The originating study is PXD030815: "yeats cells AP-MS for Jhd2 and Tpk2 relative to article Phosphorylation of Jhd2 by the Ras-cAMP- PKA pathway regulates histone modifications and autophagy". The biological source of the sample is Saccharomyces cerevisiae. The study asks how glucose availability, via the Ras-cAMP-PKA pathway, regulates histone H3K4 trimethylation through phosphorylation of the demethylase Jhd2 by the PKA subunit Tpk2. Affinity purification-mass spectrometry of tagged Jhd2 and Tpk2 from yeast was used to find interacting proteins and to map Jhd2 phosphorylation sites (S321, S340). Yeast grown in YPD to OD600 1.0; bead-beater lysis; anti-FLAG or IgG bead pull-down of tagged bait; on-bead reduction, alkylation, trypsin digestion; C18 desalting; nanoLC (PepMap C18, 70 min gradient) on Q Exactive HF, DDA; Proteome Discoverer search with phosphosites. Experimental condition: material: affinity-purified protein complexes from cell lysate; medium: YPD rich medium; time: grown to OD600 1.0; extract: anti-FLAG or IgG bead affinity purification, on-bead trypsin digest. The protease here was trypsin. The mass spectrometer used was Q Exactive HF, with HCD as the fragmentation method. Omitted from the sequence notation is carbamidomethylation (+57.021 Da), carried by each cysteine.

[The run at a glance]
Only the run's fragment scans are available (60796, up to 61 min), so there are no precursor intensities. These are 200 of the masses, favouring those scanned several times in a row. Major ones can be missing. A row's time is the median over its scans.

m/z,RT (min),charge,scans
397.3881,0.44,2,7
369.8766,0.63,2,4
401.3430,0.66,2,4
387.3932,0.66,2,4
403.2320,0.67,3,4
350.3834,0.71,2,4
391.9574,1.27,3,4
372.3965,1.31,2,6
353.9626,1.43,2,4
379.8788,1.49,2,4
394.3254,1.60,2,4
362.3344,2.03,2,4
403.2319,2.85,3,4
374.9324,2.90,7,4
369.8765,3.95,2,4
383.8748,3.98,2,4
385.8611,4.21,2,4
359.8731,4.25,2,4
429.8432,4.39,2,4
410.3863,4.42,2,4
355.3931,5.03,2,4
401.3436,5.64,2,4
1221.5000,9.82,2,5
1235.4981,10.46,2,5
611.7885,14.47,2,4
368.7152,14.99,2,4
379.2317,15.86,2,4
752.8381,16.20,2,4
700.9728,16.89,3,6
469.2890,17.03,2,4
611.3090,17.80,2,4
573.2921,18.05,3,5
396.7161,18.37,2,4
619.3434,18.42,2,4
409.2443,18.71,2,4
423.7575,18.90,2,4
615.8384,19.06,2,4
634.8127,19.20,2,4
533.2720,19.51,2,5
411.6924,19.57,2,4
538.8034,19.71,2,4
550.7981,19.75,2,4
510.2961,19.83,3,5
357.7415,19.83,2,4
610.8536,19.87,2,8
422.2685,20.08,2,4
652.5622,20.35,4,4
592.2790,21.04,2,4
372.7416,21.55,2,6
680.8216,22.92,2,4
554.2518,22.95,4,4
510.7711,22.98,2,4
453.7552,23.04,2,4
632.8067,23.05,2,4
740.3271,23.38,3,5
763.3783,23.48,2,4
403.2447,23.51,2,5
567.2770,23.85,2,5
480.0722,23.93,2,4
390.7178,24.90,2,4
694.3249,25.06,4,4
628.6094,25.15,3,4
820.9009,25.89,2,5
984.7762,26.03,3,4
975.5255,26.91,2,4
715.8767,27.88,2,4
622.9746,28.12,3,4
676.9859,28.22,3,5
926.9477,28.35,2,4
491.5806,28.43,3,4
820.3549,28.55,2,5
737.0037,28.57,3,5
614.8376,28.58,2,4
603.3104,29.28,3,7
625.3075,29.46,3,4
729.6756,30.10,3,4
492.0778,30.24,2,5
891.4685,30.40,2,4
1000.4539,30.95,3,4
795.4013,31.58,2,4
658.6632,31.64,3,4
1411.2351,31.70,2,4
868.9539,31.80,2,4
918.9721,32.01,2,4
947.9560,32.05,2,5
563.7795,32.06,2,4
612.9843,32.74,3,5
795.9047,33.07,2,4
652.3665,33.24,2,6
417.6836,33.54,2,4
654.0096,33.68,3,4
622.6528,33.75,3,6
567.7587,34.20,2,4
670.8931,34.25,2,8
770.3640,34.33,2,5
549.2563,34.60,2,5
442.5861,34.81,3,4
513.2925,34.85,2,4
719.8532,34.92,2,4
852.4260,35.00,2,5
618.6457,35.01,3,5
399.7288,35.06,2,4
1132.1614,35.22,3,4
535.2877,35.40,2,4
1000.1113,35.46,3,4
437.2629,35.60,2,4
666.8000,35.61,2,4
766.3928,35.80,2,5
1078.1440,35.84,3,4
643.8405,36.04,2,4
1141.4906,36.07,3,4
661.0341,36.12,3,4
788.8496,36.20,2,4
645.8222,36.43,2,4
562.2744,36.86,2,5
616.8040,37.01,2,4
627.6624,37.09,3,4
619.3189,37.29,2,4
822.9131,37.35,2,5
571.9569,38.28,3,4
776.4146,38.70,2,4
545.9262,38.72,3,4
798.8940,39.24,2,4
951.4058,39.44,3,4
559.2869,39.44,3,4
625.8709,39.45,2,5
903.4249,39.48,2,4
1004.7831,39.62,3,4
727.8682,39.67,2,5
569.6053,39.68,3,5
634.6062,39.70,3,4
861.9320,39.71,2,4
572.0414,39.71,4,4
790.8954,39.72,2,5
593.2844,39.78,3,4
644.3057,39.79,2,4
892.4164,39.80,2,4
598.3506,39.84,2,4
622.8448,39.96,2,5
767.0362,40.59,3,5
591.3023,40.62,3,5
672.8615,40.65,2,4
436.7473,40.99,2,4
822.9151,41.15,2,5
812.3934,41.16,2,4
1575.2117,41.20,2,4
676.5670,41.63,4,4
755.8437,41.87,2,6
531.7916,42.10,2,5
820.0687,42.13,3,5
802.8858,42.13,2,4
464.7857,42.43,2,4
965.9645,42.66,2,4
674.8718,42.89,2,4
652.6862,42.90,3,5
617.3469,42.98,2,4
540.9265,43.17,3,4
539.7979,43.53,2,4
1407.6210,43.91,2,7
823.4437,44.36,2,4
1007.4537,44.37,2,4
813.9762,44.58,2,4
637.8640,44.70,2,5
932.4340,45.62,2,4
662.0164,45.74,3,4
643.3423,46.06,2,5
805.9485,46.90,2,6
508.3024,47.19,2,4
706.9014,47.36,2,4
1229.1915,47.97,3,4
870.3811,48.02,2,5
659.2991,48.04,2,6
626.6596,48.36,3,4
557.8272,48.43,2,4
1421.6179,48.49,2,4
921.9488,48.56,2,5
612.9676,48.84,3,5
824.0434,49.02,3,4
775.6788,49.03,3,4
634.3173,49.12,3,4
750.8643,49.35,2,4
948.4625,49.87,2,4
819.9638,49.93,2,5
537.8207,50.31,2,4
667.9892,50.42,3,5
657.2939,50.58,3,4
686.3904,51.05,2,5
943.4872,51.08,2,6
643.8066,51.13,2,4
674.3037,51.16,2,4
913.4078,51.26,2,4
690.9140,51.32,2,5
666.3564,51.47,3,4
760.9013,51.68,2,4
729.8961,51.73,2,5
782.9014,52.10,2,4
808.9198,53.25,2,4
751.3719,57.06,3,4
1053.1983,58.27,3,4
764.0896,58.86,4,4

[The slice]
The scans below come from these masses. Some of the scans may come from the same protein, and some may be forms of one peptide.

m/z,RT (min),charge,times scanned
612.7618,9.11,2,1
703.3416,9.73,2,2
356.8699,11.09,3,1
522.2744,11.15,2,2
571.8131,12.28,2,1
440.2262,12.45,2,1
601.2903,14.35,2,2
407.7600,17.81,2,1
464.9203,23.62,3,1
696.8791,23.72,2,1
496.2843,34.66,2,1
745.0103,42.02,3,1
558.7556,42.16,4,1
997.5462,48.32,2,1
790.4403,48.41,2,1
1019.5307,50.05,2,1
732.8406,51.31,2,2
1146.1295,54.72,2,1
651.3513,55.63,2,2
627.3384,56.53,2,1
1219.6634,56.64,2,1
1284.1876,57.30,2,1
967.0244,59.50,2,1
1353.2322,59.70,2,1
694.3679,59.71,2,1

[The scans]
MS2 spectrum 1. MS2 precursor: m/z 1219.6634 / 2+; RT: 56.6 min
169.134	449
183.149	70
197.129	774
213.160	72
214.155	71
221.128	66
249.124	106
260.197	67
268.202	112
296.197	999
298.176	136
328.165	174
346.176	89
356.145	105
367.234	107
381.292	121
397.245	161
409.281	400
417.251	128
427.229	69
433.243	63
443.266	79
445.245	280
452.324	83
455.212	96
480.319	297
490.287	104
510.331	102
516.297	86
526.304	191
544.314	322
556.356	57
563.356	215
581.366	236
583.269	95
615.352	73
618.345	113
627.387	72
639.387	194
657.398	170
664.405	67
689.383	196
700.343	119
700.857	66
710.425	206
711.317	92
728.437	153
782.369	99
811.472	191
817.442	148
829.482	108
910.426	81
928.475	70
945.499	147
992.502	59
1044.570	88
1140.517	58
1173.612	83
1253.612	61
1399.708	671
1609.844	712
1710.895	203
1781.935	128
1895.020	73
Matched peaks: [(169.134, "internal-PV-CO"), (197.129, "internal-PV"), (213.160, "internal-VL"), (221.128, "a2"), (249.124, "b2"), (260.197, "y2"), (296.197, "internal-PVV"), (298.176, "internal-TPV"), (328.165, "b3-H2O"), (346.176, "b3"), (356.145, "internal-PEE"), (397.245, "internal-TPVV"), (409.281, "internal-PVVL"), (417.251, "a4"), (427.229, "internal-VQQA"), (445.245, "b4"), (455.212, "internal-PEEV"), (480.319, "internal-PVVLA"), (490.287, "y4"), (526.304, "b5-H2O"), (544.314, "b5"), (581.366, "internal-PVVLAT"), (583.269, "internal-PEEVQ"), (618.345, "y5"), (639.387, "b6-H2O"), (657.398, "b6"), (689.383, "y6"), (710.425, "b7-H2O"), (728.437, "b7"), (811.472, "b8-H2O"), (817.442, "y7"), (829.482, "b8"), (928.475, "y8-NH3"), (945.499, "y8"), (1044.570, "y9"), (1173.612, "y10"), (1399.708, "y12"), (1609.844, "y14"), (1710.895, "y15"), (1781.935, "y16"), (1895.020, "y17")]
First choice: FTPVVLATPIPEEVQQAQTEIK, 99%
Protein: Small ribosomal subunit protein uS7 (RPS5, P26783)

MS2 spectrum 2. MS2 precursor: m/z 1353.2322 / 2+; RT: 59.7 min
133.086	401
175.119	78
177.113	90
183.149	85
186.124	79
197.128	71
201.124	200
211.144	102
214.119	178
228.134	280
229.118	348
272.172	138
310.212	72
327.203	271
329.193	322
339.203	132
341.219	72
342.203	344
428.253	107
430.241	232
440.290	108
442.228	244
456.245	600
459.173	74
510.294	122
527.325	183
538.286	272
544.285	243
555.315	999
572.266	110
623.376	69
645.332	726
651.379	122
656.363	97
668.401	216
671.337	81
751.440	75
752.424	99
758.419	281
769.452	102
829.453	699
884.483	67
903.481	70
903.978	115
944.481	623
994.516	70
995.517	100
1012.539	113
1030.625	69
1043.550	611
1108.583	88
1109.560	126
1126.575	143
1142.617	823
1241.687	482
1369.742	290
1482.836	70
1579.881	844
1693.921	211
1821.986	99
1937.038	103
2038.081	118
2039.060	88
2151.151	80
Matched peaks: [(175.119, "y1"), (183.149, "internal-PI-CO"), (186.124, "internal-NV-CO"), (201.124, "a2"), (211.144, "internal-PI"), (214.119, "internal-NV"), (228.134, "internal-IN"), (229.118, "b2"), (272.172, "y2"), (327.203, "internal-INV"), (329.193, "y3"), (339.203, "internal-PIQ"), (341.219, "internal-IIN"), (342.203, "b3"), (428.253, "a4"), (430.241, "y4"), (440.290, "internal-IINV"), (456.245, "b4"), (538.286, "b5-NH3"), (544.285, "y5"), (555.315, "b5"), (645.332, "y6"), (651.379, "b6-NH3"), (668.401, "b6"), (751.440, "b7-H2O"), (752.424, "b7-NH3"), (758.419, "y7"), (769.452, "b7"), (829.453, "y8"), (884.483, "b8"), (944.481, "y9"), (994.516, "b9-H2O"), (995.517, "b9-NH3"), (1012.539, "b9"), (1043.550, "y10"), (1108.583, "b10-H2O"), (1109.560, "b10-NH3"), (1126.575, "b10"), (1142.617, "y11"), (1241.687, "y12"), (1369.742, "y13"), (1482.836, "y14"), (1579.881, "y15"), (1693.921, "y16"), (1821.986, "y17"), (1937.038, "y18"), (2038.081, "y19"), (2151.151, "y20")]
First choice: DIINVLTDQNPIQVVVDAITNTGPR, 99%
Protein: Small ribosomal subunit protein uS7 (RPS5, P26783)

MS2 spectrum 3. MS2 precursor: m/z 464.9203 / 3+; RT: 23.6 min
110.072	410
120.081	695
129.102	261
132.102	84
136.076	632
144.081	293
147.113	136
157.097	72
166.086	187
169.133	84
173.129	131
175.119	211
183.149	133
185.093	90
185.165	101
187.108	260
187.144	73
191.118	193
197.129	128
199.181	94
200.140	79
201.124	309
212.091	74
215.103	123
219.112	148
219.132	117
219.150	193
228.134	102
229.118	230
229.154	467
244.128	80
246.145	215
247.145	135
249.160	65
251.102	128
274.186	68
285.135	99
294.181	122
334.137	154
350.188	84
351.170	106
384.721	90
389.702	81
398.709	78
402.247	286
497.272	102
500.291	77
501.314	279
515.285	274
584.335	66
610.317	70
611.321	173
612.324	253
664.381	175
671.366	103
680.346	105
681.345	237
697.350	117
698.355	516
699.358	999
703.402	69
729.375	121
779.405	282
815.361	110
Matched peaks: [(136.076, "immonium Y"), (175.119, "y1"), (244.128, "b2"), (274.186, "y2"), (402.247, "y3"), (497.272, "b5-H2O"), (501.314, "y4"), (515.285, "b5"), (664.381, "y5"), (729.375, "b7"), (779.405, "y6")]
First choice: KDASLVDYVQVR, 99%
Protein: Small ribosomal subunit protein uS7 (RPS5, P26783)

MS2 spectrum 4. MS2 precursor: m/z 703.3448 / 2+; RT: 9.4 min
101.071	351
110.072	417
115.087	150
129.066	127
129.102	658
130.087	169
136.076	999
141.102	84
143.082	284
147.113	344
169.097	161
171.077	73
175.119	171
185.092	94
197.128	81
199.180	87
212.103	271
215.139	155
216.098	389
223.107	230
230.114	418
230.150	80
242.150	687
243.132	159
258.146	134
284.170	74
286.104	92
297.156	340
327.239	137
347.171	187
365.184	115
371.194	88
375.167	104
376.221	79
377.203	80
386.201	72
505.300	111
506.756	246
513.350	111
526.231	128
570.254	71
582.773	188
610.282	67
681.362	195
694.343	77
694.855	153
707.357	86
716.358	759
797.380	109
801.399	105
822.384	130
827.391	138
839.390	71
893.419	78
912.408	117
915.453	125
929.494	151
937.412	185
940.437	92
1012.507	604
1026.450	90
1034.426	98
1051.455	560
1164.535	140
Matched peaks: [(101.071, "a2"), (129.066, "b2"), (129.102, "y1-H2O"), (130.087, "y1-NH3"), (147.113, "y1"), (242.150, "b3"), (258.146, "y2-H2O"), (377.203, "y3"), (505.300, "y4"), (526.231, "y9(2+)"), (582.773, "y10(2+)"), (694.343, "precursor-H2O(2+)"), (707.357, "y6"), (822.384, "y7"), (937.412, "y8"), (1034.426, "y9-NH3"), (1051.455, "y9"), (1164.535, "y10")]
First choice: AGLINDDSDKTEK, 99%
Protein: 27S pre-rRNA (guanosine(2922)-2'-O)-methyltransferase (SPB1, P25582)

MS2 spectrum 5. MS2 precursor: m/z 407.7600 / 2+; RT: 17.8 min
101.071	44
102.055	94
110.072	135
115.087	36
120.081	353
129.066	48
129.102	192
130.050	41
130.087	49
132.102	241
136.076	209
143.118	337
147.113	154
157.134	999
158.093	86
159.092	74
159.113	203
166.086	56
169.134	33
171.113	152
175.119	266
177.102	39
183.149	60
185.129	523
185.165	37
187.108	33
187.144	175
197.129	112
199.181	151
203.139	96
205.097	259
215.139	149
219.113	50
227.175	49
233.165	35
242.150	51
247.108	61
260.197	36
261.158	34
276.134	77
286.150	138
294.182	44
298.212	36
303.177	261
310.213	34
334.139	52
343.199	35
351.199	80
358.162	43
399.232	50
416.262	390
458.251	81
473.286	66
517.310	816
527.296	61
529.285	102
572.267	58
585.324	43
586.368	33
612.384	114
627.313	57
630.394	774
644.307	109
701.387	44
Matched peaks: [(101.071, "internal-GA-CO"), (129.066, "internal-GA"), (143.118, "internal-IG-CO"), (157.134, "a2"), (158.093, "y1-NH3"), (171.113, "internal-IG"), (175.119, "y1"), (185.129, "b2"), (187.144, "internal-LT-CO"), (197.129, "internal-LT-H2O"), (199.181, "internal-LL-CO"), (215.139, "internal-LT"), (227.175, "internal-LL"), (242.150, "internal-IGA"), (286.150, "y3-NH3"), (298.212, "b3"), (303.177, "y3"), (343.199, "internal-TIGA"), (399.232, "y4-NH3"), (416.262, "y4"), (517.310, "y5"), (612.384, "y6-H2O"), (630.394, "y6")]
First choice: ALLTIGAR, 99%
Protein: Small ribosomal subunit protein uS7 (RPS5, P26783)

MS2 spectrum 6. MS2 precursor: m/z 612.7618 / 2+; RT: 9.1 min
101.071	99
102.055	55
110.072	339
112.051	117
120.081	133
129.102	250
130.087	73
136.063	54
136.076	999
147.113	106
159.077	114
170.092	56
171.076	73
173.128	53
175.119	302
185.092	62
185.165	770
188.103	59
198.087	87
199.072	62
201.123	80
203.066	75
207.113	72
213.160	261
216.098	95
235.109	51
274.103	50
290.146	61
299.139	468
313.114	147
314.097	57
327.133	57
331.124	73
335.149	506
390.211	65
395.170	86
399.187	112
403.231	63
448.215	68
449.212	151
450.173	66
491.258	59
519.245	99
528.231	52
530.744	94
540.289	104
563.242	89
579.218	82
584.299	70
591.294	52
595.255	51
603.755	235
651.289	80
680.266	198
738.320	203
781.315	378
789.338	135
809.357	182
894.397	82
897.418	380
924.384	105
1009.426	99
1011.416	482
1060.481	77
Matched peaks: [(101.071, "a1"), (102.055, "immonium E"), (175.119, "y1"), (188.103, "a2"), (198.087, "b2-H2O"), (199.072, "b2-NH3"), (216.098, "b2"), (313.114, "b3-H2O"), (314.097, "b3-NH3"), (331.124, "b3"), (335.149, "y2"), (450.173, "y3"), (528.231, "b5-NH3"), (579.218, "y4"), (603.755, "precursor-H2O(2+)"), (680.266, "y5"), (781.315, "y6"), (894.397, "y7"), (1009.426, "y8")]
First choice: QSDITTEDCR, 99%
Protein: 27S pre-rRNA (guanosine(2922)-2'-O)-methyltransferase (SPB1, P25582)

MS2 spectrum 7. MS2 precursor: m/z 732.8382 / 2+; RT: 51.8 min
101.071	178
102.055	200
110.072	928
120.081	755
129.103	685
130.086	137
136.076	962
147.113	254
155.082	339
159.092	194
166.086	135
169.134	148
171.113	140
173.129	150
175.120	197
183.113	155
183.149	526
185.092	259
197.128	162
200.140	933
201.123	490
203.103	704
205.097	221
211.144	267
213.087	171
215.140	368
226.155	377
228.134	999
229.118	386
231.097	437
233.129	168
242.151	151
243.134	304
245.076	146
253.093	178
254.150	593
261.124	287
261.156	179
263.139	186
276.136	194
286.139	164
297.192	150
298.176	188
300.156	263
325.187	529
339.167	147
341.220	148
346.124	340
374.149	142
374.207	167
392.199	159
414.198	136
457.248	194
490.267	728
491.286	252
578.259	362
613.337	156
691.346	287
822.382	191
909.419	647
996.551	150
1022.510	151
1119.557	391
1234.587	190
Matched peaks: [(102.055, "immonium E"), (129.103, "y1-H2O"), (130.086, "y1-NH3"), (147.113, "y1"), (203.103, "a2"), (213.087, "b2-H2O"), (231.097, "b2"), (261.156, "y2"), (298.176, "internal-PIS"), (300.156, "internal-LGE"), (346.124, "b3"), (392.199, "y3"), (578.259, "y5"), (691.346, "y6"), (822.382, "y7"), (909.419, "y8"), (1022.510, "y9"), (1119.557, "y10"), (1234.587, "y11")]
First choice: TEDPISMLGEMNK, 99%
Protein: 27S pre-rRNA (guanosine(2922)-2'-O)-methyltransferase (SPB1, P25582)

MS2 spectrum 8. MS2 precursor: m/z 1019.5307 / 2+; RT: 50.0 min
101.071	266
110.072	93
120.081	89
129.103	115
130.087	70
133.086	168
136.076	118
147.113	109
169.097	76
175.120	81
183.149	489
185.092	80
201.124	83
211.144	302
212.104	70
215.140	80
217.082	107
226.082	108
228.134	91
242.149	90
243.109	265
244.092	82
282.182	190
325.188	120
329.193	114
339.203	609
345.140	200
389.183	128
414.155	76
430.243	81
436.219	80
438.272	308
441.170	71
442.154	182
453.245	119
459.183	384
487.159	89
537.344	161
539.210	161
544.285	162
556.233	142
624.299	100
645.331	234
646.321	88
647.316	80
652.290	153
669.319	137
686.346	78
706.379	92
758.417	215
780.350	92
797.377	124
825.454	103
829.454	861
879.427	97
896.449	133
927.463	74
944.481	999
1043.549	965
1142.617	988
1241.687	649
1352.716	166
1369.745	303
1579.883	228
Relative to scan 2, the neutral mass is about 667.40 Da lighter. The peaks in common include scan 2's y7, y8, y9, y10, y11, y12, y13 and y15. Shifted by that mass: scan 2's b8 to 217.082 (b2 here), b9 to 345.140 (b3 here), b10 to 459.183 (b4 here).
Matched peaks: [(101.071, "immonium Q"), (175.120, "y1"), (183.149, "internal-PI-CO"), (211.144, "internal-PI"), (212.104, "internal-NP"), (215.140, "internal-IT"), (217.082, "b2"), (228.134, "internal-QV"), (242.149, "internal-IQ"), (243.109, "internal-QN"), (244.092, "internal-DQ"), (325.188, "internal-NPI"), (329.193, "y3"), (339.203, "internal-PIQ"), (345.140, "b3"), (430.243, "y4"), (438.272, "internal-PIQV"), (441.170, "b4-H2O"), (442.154, "b4-NH3"), (453.245, "internal-QNPI"), (459.183, "b4"), (537.344, "internal-PIQVV"), (539.210, "b5-NH3"), (544.285, "y5"), (556.233, "b5"), (645.331, "y6"), (652.290, "b6-NH3"), (669.319, "b6"), (758.417, "y7"), (780.350, "b7-NH3"), (797.377, "b7"), (829.454, "y8"), (879.427, "b8-NH3"), (896.449, "b8"), (944.481, "y9"), (1043.549, "y10"), (1142.617, "y11"), (1241.687, "y12"), (1352.716, "y13-NH3"), (1369.745, "y13"), (1579.883, "y15")]
First choice: TDQNPIQVVVDAITNTGPR, 99%
Protein: Small ribosomal subunit protein uS7 (RPS5, P26783)

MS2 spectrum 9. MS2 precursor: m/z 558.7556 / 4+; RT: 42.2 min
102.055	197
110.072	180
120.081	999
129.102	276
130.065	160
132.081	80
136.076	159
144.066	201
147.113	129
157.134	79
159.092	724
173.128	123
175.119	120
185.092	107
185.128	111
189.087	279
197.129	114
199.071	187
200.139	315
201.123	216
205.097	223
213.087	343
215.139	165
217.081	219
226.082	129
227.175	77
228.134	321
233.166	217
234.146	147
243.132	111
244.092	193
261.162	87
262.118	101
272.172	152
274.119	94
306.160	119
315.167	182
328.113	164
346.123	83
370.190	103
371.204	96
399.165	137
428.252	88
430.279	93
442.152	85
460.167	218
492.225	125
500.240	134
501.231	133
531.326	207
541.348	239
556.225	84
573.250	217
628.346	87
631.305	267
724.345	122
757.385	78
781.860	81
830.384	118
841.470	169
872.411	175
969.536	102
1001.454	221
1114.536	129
Matched peaks: [(102.055, "immonium E"), (110.072, "immonium H"), (120.081, "immonium F"), (129.102, "y1-H2O"), (147.113, "y1"), (159.092, "immonium W"), (185.092, "internal-PD-CO"), (189.087, "a2"), (199.071, "b2-H2O"), (200.139, "internal-NL-CO"), (213.087, "internal-PD"), (215.139, "internal-LE-CO"), (217.081, "b2"), (226.082, "internal-EN-H2O"), (228.134, "internal-NL"), (233.166, "internal-FL-CO"), (234.146, "y2"), (243.132, "internal-LE"), (244.092, "internal-EN"), (261.162, "internal-FL"), (306.160, "y5-NH3(2+)"), (328.113, "b3-H2O"), (346.123, "b3"), (370.190, "y6-H2O(2+)"), (371.204, "y3"), (399.165, "internal-PDW"), (442.152, "b4-H2O"), (460.167, "b4"), (492.225, "y8-H2O(2+)"), (500.240, "y4"), (501.231, "y8(2+)"), (556.225, "b5-NH3"), (573.250, "b5"), (628.346, "y5"), (631.305, "y10(2+)"), (724.345, "y11(2+)"), (757.385, "y6"), (781.860, "y12(2+)"), (830.384, "y13(2+)"), (872.411, "y7"), (1001.454, "y8"), (1114.536, "y9")]
First choice: DTENLPDWFLEDEKEHSK, 99%
Protein: 27S pre-rRNA (guanosine(2922)-2'-O)-methyltransferase (SPB1, P25582)

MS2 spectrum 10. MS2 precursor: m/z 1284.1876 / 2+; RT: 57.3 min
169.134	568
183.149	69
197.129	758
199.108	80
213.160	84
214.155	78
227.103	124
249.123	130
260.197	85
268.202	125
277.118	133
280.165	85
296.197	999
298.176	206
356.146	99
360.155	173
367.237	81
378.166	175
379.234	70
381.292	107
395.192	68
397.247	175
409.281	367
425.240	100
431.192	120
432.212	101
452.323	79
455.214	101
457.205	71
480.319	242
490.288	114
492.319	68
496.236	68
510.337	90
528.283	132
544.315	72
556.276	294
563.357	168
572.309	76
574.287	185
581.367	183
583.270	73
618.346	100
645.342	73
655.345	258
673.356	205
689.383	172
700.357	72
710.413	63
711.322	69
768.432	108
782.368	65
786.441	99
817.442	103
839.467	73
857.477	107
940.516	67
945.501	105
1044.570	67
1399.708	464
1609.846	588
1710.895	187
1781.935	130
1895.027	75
Compared with scan 1, the neutral mass is about 129.05 Da heavier. Shared peaks include scan 1's y7, y8, y9, y12, y14, y15, y16 and y17. Moved by the same mass: that scan's b2 to 378.166 (b3 here), b4 to 574.287 (b5 here), b5 to 673.356 (b6 here), b6 to 786.441 (b7 here), b7 to 857.477 (b8 here).
Matched peaks: [(169.134, "internal-PV-CO"), (197.129, "internal-PV"), (199.108, "internal-TP"), (213.160, "internal-VL"), (227.103, "internal-PE"), (249.123, "a2"), (260.197, "y2"), (277.118, "b2"), (280.165, "internal-TPV-H2O"), (296.197, "internal-PVV"), (298.176, "internal-TPV"), (356.146, "internal-PEE"), (360.155, "b3-H2O"), (378.166, "b3"), (397.247, "internal-TPVV"), (409.281, "internal-PVVL"), (455.214, "internal-PEEV"), (457.205, "b4-H2O"), (480.319, "internal-PVVLA"), (490.288, "y4"), (556.276, "b5-H2O"), (574.287, "b5"), (581.367, "internal-PVVLAT"), (583.270, "internal-PEEVQ"), (618.346, "y5"), (655.345, "b6-H2O"), (673.356, "b6"), (689.383, "y6"), (700.357, "y12(2+)"), (768.432, "b7-H2O"), (786.441, "b7"), (817.442, "y7"), (839.467, "b8-H2O"), (857.477, "b8"), (940.516, "b9-H2O"), (945.501, "y8"), (1044.570, "y9"), (1399.708, "y12"), (1609.846, "y14"), (1710.895, "y15"), (1781.935, "y16"), (1895.027, "y17")]
First choice: EFTPVVLATPIPEEVQQAQTEIK, 99%
Protein: Small ribosomal subunit protein uS7 (RPS5, P26783)

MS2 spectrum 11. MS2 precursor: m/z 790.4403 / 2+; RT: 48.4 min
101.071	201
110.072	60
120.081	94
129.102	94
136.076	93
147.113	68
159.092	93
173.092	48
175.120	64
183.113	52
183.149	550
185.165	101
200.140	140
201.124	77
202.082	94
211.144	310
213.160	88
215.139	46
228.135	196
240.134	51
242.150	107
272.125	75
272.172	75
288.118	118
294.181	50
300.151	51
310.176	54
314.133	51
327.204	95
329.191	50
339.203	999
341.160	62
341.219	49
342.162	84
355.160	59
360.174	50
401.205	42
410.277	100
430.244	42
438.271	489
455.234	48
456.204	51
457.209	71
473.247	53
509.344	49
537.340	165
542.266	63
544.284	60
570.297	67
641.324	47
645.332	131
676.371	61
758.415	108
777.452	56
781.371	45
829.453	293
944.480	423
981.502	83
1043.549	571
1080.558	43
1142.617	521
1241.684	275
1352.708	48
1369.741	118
Compared with scan 8, the neutral mass is about 458.18 Da lighter. The peaks in common include scan 8's y6, y7, y8, y9, y10, y11, y12 and y13. Moved by the same mass: scan 8's b6 to 211.144 (b2 here), b7 to 339.203 (b3 here), b8 to 438.271 (b4 here).
Matched peaks: [(101.071, "immonium Q"), (175.120, "y1"), (183.149, "a2"), (200.140, "internal-QV-CO"), (211.144, "b2"), (215.139, "internal-IT"), (228.135, "internal-QV"), (242.150, "internal-IQ"), (272.172, "y2"), (327.204, "internal-QVV"), (329.191, "y3"), (339.203, "b3"), (341.219, "internal-IQV"), (401.205, "internal-DAIT"), (410.277, "a4"), (430.244, "y4"), (438.271, "b4"), (509.344, "a5"), (537.340, "b5"), (544.284, "y5"), (645.332, "y6"), (676.371, "y13-H2O(2+)"), (758.415, "y7"), (829.453, "y8"), (944.480, "y9"), (1043.549, "y10"), (1142.617, "y11"), (1241.684, "y12"), (1352.708, "y13-NH3"), (1369.741, "y13")]
First choice: PIQVVVDAITNTGPR, 99%
Protein: Small ribosomal subunit protein uS7 (RPS5, P26783)

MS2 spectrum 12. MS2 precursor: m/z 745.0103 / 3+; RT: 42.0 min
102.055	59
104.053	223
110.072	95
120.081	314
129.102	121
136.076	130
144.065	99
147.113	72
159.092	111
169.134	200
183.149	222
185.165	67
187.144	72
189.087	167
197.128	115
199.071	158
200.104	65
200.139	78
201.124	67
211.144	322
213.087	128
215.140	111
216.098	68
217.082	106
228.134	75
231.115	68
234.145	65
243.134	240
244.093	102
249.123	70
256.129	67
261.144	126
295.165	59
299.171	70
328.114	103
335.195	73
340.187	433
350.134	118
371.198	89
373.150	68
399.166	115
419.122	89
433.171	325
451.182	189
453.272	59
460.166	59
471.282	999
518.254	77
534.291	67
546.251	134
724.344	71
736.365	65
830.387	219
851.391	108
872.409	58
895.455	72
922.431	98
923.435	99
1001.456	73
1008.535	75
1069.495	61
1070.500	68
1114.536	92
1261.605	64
Matched peaks: [(102.055, "immonium E"), (110.072, "immonium H"), (120.081, "immonium F"), (129.102, "y1-H2O"), (147.113, "y1"), (159.092, "immonium W"), (189.087, "a2"), (199.071, "b2-H2O"), (217.082, "b2"), (234.145, "y2"), (328.114, "b3-H2O"), (399.166, "internal-PDW"), (460.166, "b4"), (724.344, "y11(2+)"), (830.387, "y13(2+)"), (872.409, "y7"), (1001.456, "y8"), (1114.536, "y9"), (1261.605, "y10")]
First choice: DTENLPDWFLEDEKEHSK isolated at M+1, 99%
Protein: 27S pre-rRNA (guanosine(2922)-2'-O)-methyltransferase (SPB1, P25582)

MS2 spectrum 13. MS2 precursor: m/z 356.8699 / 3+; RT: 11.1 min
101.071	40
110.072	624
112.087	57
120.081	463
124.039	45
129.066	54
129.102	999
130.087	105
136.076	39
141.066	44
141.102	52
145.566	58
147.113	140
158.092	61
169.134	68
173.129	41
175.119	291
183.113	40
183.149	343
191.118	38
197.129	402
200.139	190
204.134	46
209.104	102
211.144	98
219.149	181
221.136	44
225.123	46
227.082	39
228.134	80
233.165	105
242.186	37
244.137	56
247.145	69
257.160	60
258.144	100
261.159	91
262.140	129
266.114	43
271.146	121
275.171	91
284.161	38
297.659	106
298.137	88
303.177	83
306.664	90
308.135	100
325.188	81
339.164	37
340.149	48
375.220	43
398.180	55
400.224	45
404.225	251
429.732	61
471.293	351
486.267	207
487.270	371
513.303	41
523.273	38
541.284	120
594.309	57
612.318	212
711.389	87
Matched peaks: [(101.071, "internal-AG-CO"), (110.072, "immonium H"), (112.087, "immonium R-NH3"), (120.081, "immonium F"), (129.066, "internal-AG"), (158.092, "y1-NH3"), (175.119, "y1"), (183.149, "a2"), (209.104, "internal-AH"), (211.144, "b2"), (219.149, "internal-FV-CO"), (233.165, "internal-IF-CO"), (247.145, "internal-FV"), (261.159, "internal-IF"), (262.140, "y5-H2O(2+)"), (271.146, "y5(2+)"), (297.659, "y6-H2O(2+)"), (303.177, "y3"), (306.664, "y6(2+)"), (404.225, "y4"), (429.732, "y8(2+)"), (523.273, "y5-H2O"), (541.284, "y5"), (594.309, "y6-H2O"), (612.318, "y6"), (711.389, "y7")]
First choice: PIFVAHTAGR, 99%
Protein: Small ribosomal subunit protein uS7 (RPS5, P26783)

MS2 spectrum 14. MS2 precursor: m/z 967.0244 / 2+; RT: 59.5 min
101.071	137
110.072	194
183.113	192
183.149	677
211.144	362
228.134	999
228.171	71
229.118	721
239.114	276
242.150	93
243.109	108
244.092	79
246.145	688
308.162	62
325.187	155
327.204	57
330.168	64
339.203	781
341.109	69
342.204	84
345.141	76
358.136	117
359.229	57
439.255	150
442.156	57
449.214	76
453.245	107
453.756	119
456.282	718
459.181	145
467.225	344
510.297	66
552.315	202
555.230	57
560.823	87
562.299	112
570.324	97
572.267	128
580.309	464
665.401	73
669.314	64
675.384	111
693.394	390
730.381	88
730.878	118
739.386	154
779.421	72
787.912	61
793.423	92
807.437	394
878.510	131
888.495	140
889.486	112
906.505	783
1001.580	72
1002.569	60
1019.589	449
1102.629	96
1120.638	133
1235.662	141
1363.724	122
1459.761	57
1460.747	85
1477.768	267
Matched peaks: [(101.071, "immonium Q"), (110.072, "immonium H"), (183.149, "internal-PI-CO"), (211.144, "internal-PI"), (228.134, "y2-H2O"), (229.118, "y2-NH3"), (239.114, "b2"), (242.150, "internal-IQ"), (243.109, "internal-QN"), (244.092, "internal-DQ"), (246.145, "y2"), (325.187, "internal-NPI"), (327.204, "internal-INV"), (330.168, "internal-TLD"), (339.203, "internal-PIQ"), (342.204, "y3-NH3"), (345.141, "internal-TDQ"), (358.136, "internal-DQN"), (359.229, "y3"), (439.255, "y4-NH3"), (449.214, "b4-H2O"), (453.245, "internal-QNPI"), (453.756, "b8(2+)"), (456.282, "y4"), (459.181, "internal-TDQN"), (467.225, "b4"), (510.297, "b9(2+)"), (552.315, "b10-NH3(2+)"), (560.823, "b10(2+)"), (562.299, "b5-H2O"), (570.324, "y5"), (580.309, "b5"), (665.401, "a6"), (675.384, "b6-H2O"), (693.394, "b6"), (730.381, "b13-H2O(2+)"), (730.878, "b13-NH3(2+)"), (739.386, "b13(2+)"), (787.912, "b14(2+)"), (807.437, "b7"), (878.510, "a8"), (888.495, "b8-H2O"), (889.486, "b8-NH3"), (906.505, "b8"), (1001.580, "b9-H2O"), (1002.569, "b9-NH3"), (1019.589, "b9"), (1102.629, "b10-H2O"), (1120.638, "b10"), (1235.662, "b11"), (1363.724, "b12"), (1459.761, "b13-H2O"), (1460.747, "b13-NH3"), (1477.768, "b13")]
First choice: HTLDIINVLTDQNPIQV, 99%
Protein: Small ribosomal subunit protein uS7 (RPS5, P26783)

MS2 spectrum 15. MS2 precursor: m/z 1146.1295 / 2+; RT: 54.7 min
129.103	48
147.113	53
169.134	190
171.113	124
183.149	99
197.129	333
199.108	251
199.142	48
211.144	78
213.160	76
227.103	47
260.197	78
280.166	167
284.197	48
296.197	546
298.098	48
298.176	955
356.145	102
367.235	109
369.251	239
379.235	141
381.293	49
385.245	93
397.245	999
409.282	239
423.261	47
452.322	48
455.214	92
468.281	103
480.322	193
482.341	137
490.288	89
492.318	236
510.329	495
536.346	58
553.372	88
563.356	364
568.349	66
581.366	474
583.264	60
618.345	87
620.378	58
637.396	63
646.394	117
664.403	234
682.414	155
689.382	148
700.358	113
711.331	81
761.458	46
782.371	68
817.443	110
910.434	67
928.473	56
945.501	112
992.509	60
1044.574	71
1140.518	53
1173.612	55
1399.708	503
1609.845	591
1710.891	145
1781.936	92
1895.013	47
Compared with scan 1, the neutral mass is about 147.07 Da lighter. Shared peaks include scan 1's y8, y9, y10, y12, y14, y15, y16 and y17. Shifted by that mass: that scan's b3 to 199.108 (b2 here), b4 to 298.176 (b3 here), b5 to 397.245 (b4 here), b6 to 510.329 (b5 here), b7 to 581.366 (b6 here).
Matched peaks: [(129.103, "y1-H2O"), (147.113, "y1"), (169.134, "internal-PV-CO"), (171.113, "a2"), (183.149, "internal-PI-CO"), (197.129, "internal-PV"), (199.108, "b2"), (211.144, "internal-PI"), (213.160, "internal-VL"), (227.103, "internal-PE"), (260.197, "y2"), (280.166, "b3-H2O"), (284.197, "internal-VLA"), (296.197, "internal-PVV"), (298.176, "b3"), (356.145, "internal-PEE"), (369.251, "a4"), (379.235, "b4-H2O"), (385.245, "internal-VLAT"), (397.245, "b4"), (409.282, "internal-PVVL"), (455.214, "internal-PEEV"), (480.322, "internal-PVVLA"), (490.288, "y4"), (492.318, "b5-H2O"), (510.329, "b5"), (553.372, "a6"), (563.356, "b6-H2O"), (581.366, "b6"), (618.345, "y5"), (664.403, "b7-H2O"), (682.414, "b7"), (689.382, "y6"), (700.358, "y12(2+)"), (711.331, "internal-PEEVQQ"), (761.458, "b8-H2O"), (817.443, "y7"), (928.473, "y8-NH3"), (945.501, "y8"), (1044.574, "y9"), (1173.612, "y10"), (1399.708, "y12"), (1609.845, "y14"), (1710.891, "y15"), (1781.936, "y16"), (1895.013, "y17")]
First choice: TPVVLATPIPEEVQQAQTEIK, 99%
Protein: Small ribosomal subunit protein uS7 (RPS5, P26783)

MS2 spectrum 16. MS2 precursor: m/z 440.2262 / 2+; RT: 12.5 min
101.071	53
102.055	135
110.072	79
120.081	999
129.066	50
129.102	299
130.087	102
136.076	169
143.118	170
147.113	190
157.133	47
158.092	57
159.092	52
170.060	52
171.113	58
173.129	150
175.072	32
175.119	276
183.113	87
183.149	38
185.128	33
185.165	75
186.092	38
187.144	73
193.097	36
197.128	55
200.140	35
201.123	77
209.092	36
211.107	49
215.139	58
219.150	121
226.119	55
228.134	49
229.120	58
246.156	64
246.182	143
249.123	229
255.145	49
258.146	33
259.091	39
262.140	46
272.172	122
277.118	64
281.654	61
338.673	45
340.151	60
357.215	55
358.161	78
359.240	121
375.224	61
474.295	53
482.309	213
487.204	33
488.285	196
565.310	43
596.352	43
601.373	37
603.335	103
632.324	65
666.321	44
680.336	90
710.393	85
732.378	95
Matched peaks: [(102.055, "immonium E"), (120.081, "immonium F"), (129.102, "y1-H2O"), (130.087, "y1-NH3"), (147.113, "y1"), (246.182, "y2"), (249.123, "a2"), (277.118, "b2"), (340.151, "internal-EEV-H2O"), (357.215, "y3-H2O"), (358.161, "internal-EEV"), (375.224, "y3"), (474.295, "y4"), (487.204, "internal-EEVE"), (603.335, "y5"), (732.378, "y6")]
First choice: FEEVEVK, 99%
Protein: Small ribosomal subunit protein uS7 (RPS5, P26783)

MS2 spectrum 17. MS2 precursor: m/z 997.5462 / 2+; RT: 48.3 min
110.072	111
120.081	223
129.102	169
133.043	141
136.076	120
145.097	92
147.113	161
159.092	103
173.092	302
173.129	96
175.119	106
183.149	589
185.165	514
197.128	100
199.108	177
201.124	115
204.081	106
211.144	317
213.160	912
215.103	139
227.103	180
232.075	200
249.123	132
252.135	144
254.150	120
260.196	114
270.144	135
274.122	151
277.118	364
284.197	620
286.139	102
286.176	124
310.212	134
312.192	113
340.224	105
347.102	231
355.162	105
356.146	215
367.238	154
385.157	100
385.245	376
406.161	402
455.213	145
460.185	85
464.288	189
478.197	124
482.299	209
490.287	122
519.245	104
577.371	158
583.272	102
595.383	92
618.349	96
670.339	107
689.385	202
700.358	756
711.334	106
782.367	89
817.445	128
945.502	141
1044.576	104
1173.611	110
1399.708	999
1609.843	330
Against scan 15, this peptide measures about 297.17 Da lighter. Recurring here: that scan's y6, y7, y8, y9, y10, y12, y12(2+) and y14. Shifted by that mass: that scan's b5 to 213.160 (b2 here), b6 to 284.197 (b3 here), b7 to 385.245 (b4 here).
Matched peaks: [(129.102, "y1-H2O"), (145.097, "internal-AT-CO"), (147.113, "y1"), (173.092, "internal-AT"), (183.149, "internal-PI-CO"), (185.165, "a2"), (199.108, "internal-TP"), (211.144, "internal-PI"), (213.160, "b2"), (227.103, "internal-PE"), (252.135, "internal-ATP-H2O"), (260.196, "y2"), (270.144, "internal-ATP"), (284.197, "b3"), (286.176, "internal-LAT"), (312.192, "internal-TPI"), (356.146, "internal-PEE"), (367.238, "b4-H2O"), (385.245, "b4"), (455.213, "internal-PEEV"), (464.288, "b5-H2O"), (482.299, "b5"), (490.287, "y4"), (577.371, "b6-H2O"), (583.272, "internal-PEEVQ"), (595.383, "b6"), (618.349, "y5"), (689.385, "y6"), (700.358, "y12(2+)"), (711.334, "internal-PEEVQQ"), (817.445, "y7"), (945.502, "y8"), (1044.576, "y9"), (1173.611, "y10"), (1399.708, "y12"), (1609.843, "y14")]
First choice: VLATPIPEEVQQAQTEIK, 99%
Protein: Small ribosomal subunit protein uS7 (RPS5, P26783)

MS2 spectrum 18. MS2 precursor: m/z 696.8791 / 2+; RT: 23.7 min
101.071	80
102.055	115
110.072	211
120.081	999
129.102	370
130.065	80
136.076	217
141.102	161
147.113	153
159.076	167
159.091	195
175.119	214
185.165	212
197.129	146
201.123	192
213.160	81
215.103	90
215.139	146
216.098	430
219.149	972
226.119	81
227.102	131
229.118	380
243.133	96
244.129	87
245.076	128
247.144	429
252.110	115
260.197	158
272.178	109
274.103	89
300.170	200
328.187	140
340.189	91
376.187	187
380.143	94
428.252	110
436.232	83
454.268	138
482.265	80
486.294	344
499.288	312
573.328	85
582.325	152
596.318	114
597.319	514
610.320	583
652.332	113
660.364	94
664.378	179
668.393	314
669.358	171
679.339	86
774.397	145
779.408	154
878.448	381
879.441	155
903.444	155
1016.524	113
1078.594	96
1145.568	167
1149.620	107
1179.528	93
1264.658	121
Same neutral mass as scan 3, at another charge and at about the same time. Recurring here: scan 3's b2, y1, y5 and y6.
Matched peaks: [(101.071, "immonium Q"), (136.076, "immonium Y"), (175.119, "y1"), (226.119, "b2-H2O"), (227.102, "b2-NH3"), (244.129, "b2"), (597.319, "b6-NH3"), (664.378, "y5"), (779.408, "y6"), (1078.594, "y9"), (1149.620, "y10"), (1264.658, "y11")]
First choice: KDASLVDYVQVR, 90%
Protein: Small ribosomal subunit protein uS7 (RPS5, P26783)

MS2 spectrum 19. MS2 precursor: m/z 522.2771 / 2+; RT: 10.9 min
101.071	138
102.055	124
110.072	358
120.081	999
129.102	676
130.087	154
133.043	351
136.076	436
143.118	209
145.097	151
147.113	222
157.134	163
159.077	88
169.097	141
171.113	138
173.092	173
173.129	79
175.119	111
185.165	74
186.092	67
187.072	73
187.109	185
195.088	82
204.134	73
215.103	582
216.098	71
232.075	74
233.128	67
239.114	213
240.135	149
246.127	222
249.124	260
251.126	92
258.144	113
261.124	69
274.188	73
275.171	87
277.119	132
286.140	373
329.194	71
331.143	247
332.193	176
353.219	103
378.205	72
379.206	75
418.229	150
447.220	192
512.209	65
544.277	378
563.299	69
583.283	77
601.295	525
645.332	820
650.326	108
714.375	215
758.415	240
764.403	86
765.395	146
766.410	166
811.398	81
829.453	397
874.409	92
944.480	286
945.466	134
Compared with scan 11, the neutral mass is about 536.33 Da lighter. Recurring here: scan 11's y1, y3, y6, y7, y8 and y9.
Matched peaks: [(175.119, "y1"), (187.109, "a2"), (215.103, "b2"), (258.144, "a3"), (286.140, "b3"), (329.194, "y3"), (645.332, "y6"), (758.415, "y7"), (829.453, "y8"), (944.480, "y9")]
First choice: VDAITNTGPR, 99%
Protein: Small ribosomal subunit protein uS7 (RPS5, P26783)

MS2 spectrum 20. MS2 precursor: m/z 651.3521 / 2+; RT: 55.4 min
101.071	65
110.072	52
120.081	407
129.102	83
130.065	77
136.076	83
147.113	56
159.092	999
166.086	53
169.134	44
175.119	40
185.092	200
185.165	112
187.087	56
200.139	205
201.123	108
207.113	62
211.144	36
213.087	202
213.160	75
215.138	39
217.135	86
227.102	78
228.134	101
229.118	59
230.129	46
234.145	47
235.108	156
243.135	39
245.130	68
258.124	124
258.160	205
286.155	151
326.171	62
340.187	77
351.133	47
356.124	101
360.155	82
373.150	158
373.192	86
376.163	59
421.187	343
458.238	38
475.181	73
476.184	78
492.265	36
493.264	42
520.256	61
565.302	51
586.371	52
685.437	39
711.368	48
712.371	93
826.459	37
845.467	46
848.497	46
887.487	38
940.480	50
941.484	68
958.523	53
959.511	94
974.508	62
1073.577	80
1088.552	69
Matched peaks: [(129.102, "y1-H2O"), (147.113, "y1"), (200.139, "y2-H2O"), (201.123, "y2-NH3"), (213.087, "b2-H2O"), (326.171, "b3-H2O"), (887.487, "y8"), (941.484, "y9-NH3"), (958.523, "y9")]
First choice: ETLAEELINAAK, 70%
Protein: Small ribosomal subunit protein uS7 (RPS5, P26783), if the peptide is right

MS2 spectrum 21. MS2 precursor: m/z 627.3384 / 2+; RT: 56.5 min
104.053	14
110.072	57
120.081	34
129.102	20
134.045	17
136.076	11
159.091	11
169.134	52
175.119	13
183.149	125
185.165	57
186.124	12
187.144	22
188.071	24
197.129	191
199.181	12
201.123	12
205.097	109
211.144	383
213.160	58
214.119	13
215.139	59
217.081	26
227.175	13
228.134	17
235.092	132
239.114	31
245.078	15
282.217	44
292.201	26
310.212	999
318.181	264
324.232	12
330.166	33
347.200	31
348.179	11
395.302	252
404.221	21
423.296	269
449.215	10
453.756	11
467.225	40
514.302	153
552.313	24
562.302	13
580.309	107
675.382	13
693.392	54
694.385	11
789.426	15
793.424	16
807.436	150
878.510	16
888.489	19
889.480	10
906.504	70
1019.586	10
Compared with scan 14, the neutral mass is about 679.37 Da lighter. Recurring here: scan 14's b2, b4, b5, b6, b7, b8, b8(2+) and b9.
Matched peaks: [(110.072, "immonium H"), (134.045, "y1"), (217.081, "y2-H2O"), (235.092, "y2"), (239.114, "b2"), (330.166, "y3-H2O"), (347.200, "b6(2+)"), (348.179, "y3"), (404.221, "b7(2+)"), (449.215, "b4-H2O"), (453.756, "b8(2+)"), (467.225, "b4"), (552.313, "b10-NH3(2+)"), (562.302, "b5-H2O"), (580.309, "b5"), (675.382, "b6-H2O"), (693.392, "b6"), (789.426, "b7-H2O"), (807.436, "b7"), (878.510, "a8"), (888.489, "b8-H2O"), (889.480, "b8-NH3"), (906.504, "b8"), (1019.586, "b9")]
First choice: HTLDIINVLTD, 99%
Protein: Small ribosomal subunit protein uS7 (RPS5, P26783)

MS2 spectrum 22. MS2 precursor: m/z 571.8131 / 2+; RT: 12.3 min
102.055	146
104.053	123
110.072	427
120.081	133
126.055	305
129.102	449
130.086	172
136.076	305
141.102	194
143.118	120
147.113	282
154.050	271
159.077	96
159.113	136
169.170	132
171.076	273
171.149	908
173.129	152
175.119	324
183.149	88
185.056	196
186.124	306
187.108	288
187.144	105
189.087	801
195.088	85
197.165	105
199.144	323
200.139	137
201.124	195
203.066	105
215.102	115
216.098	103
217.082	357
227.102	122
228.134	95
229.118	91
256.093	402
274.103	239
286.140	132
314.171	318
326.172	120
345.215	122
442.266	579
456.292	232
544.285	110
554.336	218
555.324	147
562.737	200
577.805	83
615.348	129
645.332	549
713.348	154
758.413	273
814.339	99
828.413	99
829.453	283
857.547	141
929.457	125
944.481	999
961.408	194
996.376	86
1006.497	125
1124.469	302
Against scan 19, this peptide measures about 99.07 Da heavier. Shared peaks include scan 19's y1, y6, y7, y8 and y9. Moved by the same mass: scan 19's b2 to 314.171 (b3 here).
Matched peaks: [(171.149, "a2"), (175.119, "y1"), (199.144, "b2"), (286.140, "internal-VDA"), (314.171, "b3"), (544.285, "y5"), (645.332, "y6"), (758.413, "y7"), (829.453, "y8"), (944.481, "y9")]
First choice: VVDAITNTGPR, 99%
Protein: Small ribosomal subunit protein uS7 (RPS5, P26783)

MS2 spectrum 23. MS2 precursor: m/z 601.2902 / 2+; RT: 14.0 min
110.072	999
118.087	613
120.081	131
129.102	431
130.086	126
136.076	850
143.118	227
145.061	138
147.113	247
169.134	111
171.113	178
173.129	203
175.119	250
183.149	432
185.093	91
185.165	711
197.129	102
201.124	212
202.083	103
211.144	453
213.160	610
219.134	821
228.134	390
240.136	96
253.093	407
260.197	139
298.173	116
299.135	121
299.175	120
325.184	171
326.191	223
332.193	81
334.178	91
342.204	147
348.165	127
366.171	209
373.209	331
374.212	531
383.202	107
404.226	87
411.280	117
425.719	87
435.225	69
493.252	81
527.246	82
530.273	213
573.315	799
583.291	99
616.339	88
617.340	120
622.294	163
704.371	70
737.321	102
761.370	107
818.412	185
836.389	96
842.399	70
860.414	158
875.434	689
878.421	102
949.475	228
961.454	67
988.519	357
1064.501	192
Matched peaks: [(110.072, "immonium H"), (120.081, "immonium F"), (175.119, "y1"), (253.093, "b2"), (348.165, "b3-H2O"), (493.252, "y4"), (622.294, "y5"), (737.321, "y6"), (836.389, "y7"), (949.475, "y8"), (1064.501, "y9")]
First choice: HDLVDEGFNR, 90%
Protein: 27S pre-rRNA (guanosine(2922)-2'-O)-methyltransferase (SPB1, P25582)

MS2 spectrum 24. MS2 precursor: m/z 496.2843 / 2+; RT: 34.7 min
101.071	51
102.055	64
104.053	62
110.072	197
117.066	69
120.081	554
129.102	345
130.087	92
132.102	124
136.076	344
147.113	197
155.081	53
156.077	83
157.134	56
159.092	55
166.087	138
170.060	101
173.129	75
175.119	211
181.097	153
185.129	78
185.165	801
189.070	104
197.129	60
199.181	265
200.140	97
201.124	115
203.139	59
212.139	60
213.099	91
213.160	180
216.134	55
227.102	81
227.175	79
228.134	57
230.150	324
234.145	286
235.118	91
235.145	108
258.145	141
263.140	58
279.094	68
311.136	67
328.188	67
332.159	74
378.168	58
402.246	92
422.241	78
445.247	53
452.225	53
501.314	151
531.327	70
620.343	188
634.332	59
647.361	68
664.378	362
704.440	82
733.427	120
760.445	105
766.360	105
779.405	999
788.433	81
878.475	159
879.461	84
Compared with scan 3, the neutral mass is about 401.19 Da lighter. Recurring here: that scan's y1, y3, y4, y5 and y6. Shifted by that mass: scan 3's b7 to 328.188 (b3 here).
Matched peaks: [(101.071, "immonium Q"), (136.076, "immonium Y"), (175.119, "y1"), (185.165, "a2"), (213.160, "b2"), (328.188, "b3"), (378.168, "internal-VDY"), (402.246, "y3"), (501.314, "y4"), (664.378, "y5"), (779.405, "y6"), (878.475, "y7")]
First choice: LVDYVQVR, 99%
Protein: Small ribosomal subunit protein uS7 (RPS5, P26783)

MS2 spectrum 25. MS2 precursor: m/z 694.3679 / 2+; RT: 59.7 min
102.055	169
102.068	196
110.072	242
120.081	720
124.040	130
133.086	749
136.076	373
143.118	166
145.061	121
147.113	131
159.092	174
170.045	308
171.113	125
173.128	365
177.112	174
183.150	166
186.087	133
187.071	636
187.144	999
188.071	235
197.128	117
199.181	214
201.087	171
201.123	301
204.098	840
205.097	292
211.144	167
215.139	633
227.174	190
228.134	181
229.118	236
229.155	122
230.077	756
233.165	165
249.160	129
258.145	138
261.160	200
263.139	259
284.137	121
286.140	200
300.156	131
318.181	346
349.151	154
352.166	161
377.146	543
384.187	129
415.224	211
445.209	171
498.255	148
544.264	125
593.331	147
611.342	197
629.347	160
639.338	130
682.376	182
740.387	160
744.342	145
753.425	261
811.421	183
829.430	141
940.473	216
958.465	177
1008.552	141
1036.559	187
Matched peaks: [(102.055, "immonium E"), (186.087, "y2-H2O"), (187.071, "y2-NH3"), (187.144, "a2"), (197.128, "b2-H2O"), (204.098, "y2"), (215.139, "b2"), (300.156, "y3-NH3"), (415.224, "b4"), (498.255, "b5-H2O"), (611.342, "b6-H2O"), (629.347, "b6"), (682.376, "b7-H2O"), (811.421, "b8-H2O"), (829.430, "b8"), (940.473, "b9-H2O"), (958.465, "b9")]
First choice: TIAETLAEELINA, 99%
Protein: Small ribosomal subunit protein uS7 (RPS5, P26783)

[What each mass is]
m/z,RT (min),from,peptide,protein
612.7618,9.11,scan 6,QSDITTEDCR,SPB1
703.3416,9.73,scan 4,AGLINDDSDKTEK,SPB1
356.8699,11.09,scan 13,PIFVAHTAGR,RPS5
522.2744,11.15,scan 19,VDAITNTGPR,RPS5
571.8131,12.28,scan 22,VVDAITNTGPR,RPS5
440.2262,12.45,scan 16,FEEVEVK,RPS5
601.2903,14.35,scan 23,HDLVDEGFNR,SPB1
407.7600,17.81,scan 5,ALLTIGAR,RPS5
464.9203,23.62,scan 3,KDASLVDYVQVR,RPS5
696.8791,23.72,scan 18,KDASLVDYVQVR,RPS5
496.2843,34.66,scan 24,LVDYVQVR,RPS5
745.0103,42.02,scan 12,DTENLPDWFLEDEKEHSK isolated at M+1,SPB1
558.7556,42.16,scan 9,DTENLPDWFLEDEKEHSK,SPB1
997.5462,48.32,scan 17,VLATPIPEEVQQAQTEIK,RPS5
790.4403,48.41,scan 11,PIQVVVDAITNTGPR,RPS5
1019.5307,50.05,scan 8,TDQNPIQVVVDAITNTGPR,RPS5
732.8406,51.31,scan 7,TEDPISMLGEMNK,SPB1
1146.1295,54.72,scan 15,TPVVLATPIPEEVQQAQTEIK,RPS5
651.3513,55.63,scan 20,ETLAEELINAAK (uncertain),"RPS5, if the peptide is right"
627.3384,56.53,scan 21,HTLDIINVLTD,RPS5
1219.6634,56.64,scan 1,FTPVVLATPIPEEVQQAQTEIK,RPS5
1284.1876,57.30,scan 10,EFTPVVLATPIPEEVQQAQTEIK,RPS5
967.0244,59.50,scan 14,HTLDIINVLTDQNPIQV,RPS5
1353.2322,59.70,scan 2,DIINVLTDQNPIQVVVDAITNTGPR,RPS5
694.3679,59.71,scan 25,TIAETLAEELINA,RPS5

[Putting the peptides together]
- Scans 1, 2, 3, 5, 8, 10, 11, 13, 14, 15, 16, 17, 18, 19, 21, 22, 24 and 25: 17 peptides of Small ribosomal subunit protein uS7 (RPS5, P26783). These scans cover residues 19-41, 48-65, 67-76, 116-143, 173-180 and 189-201 of its 225 residues. Scan 20 may belong here too.
- Scans 4, 6, 7, 9, 12 and 23: 5 peptides of 27S pre-rRNA (guanosine(2922)-2'-O)-methyltransferase (SPB1, P25582). These scans cover residues 92-101, 265-277, 677-686, 691-708 and 758-770 of its 841 residues.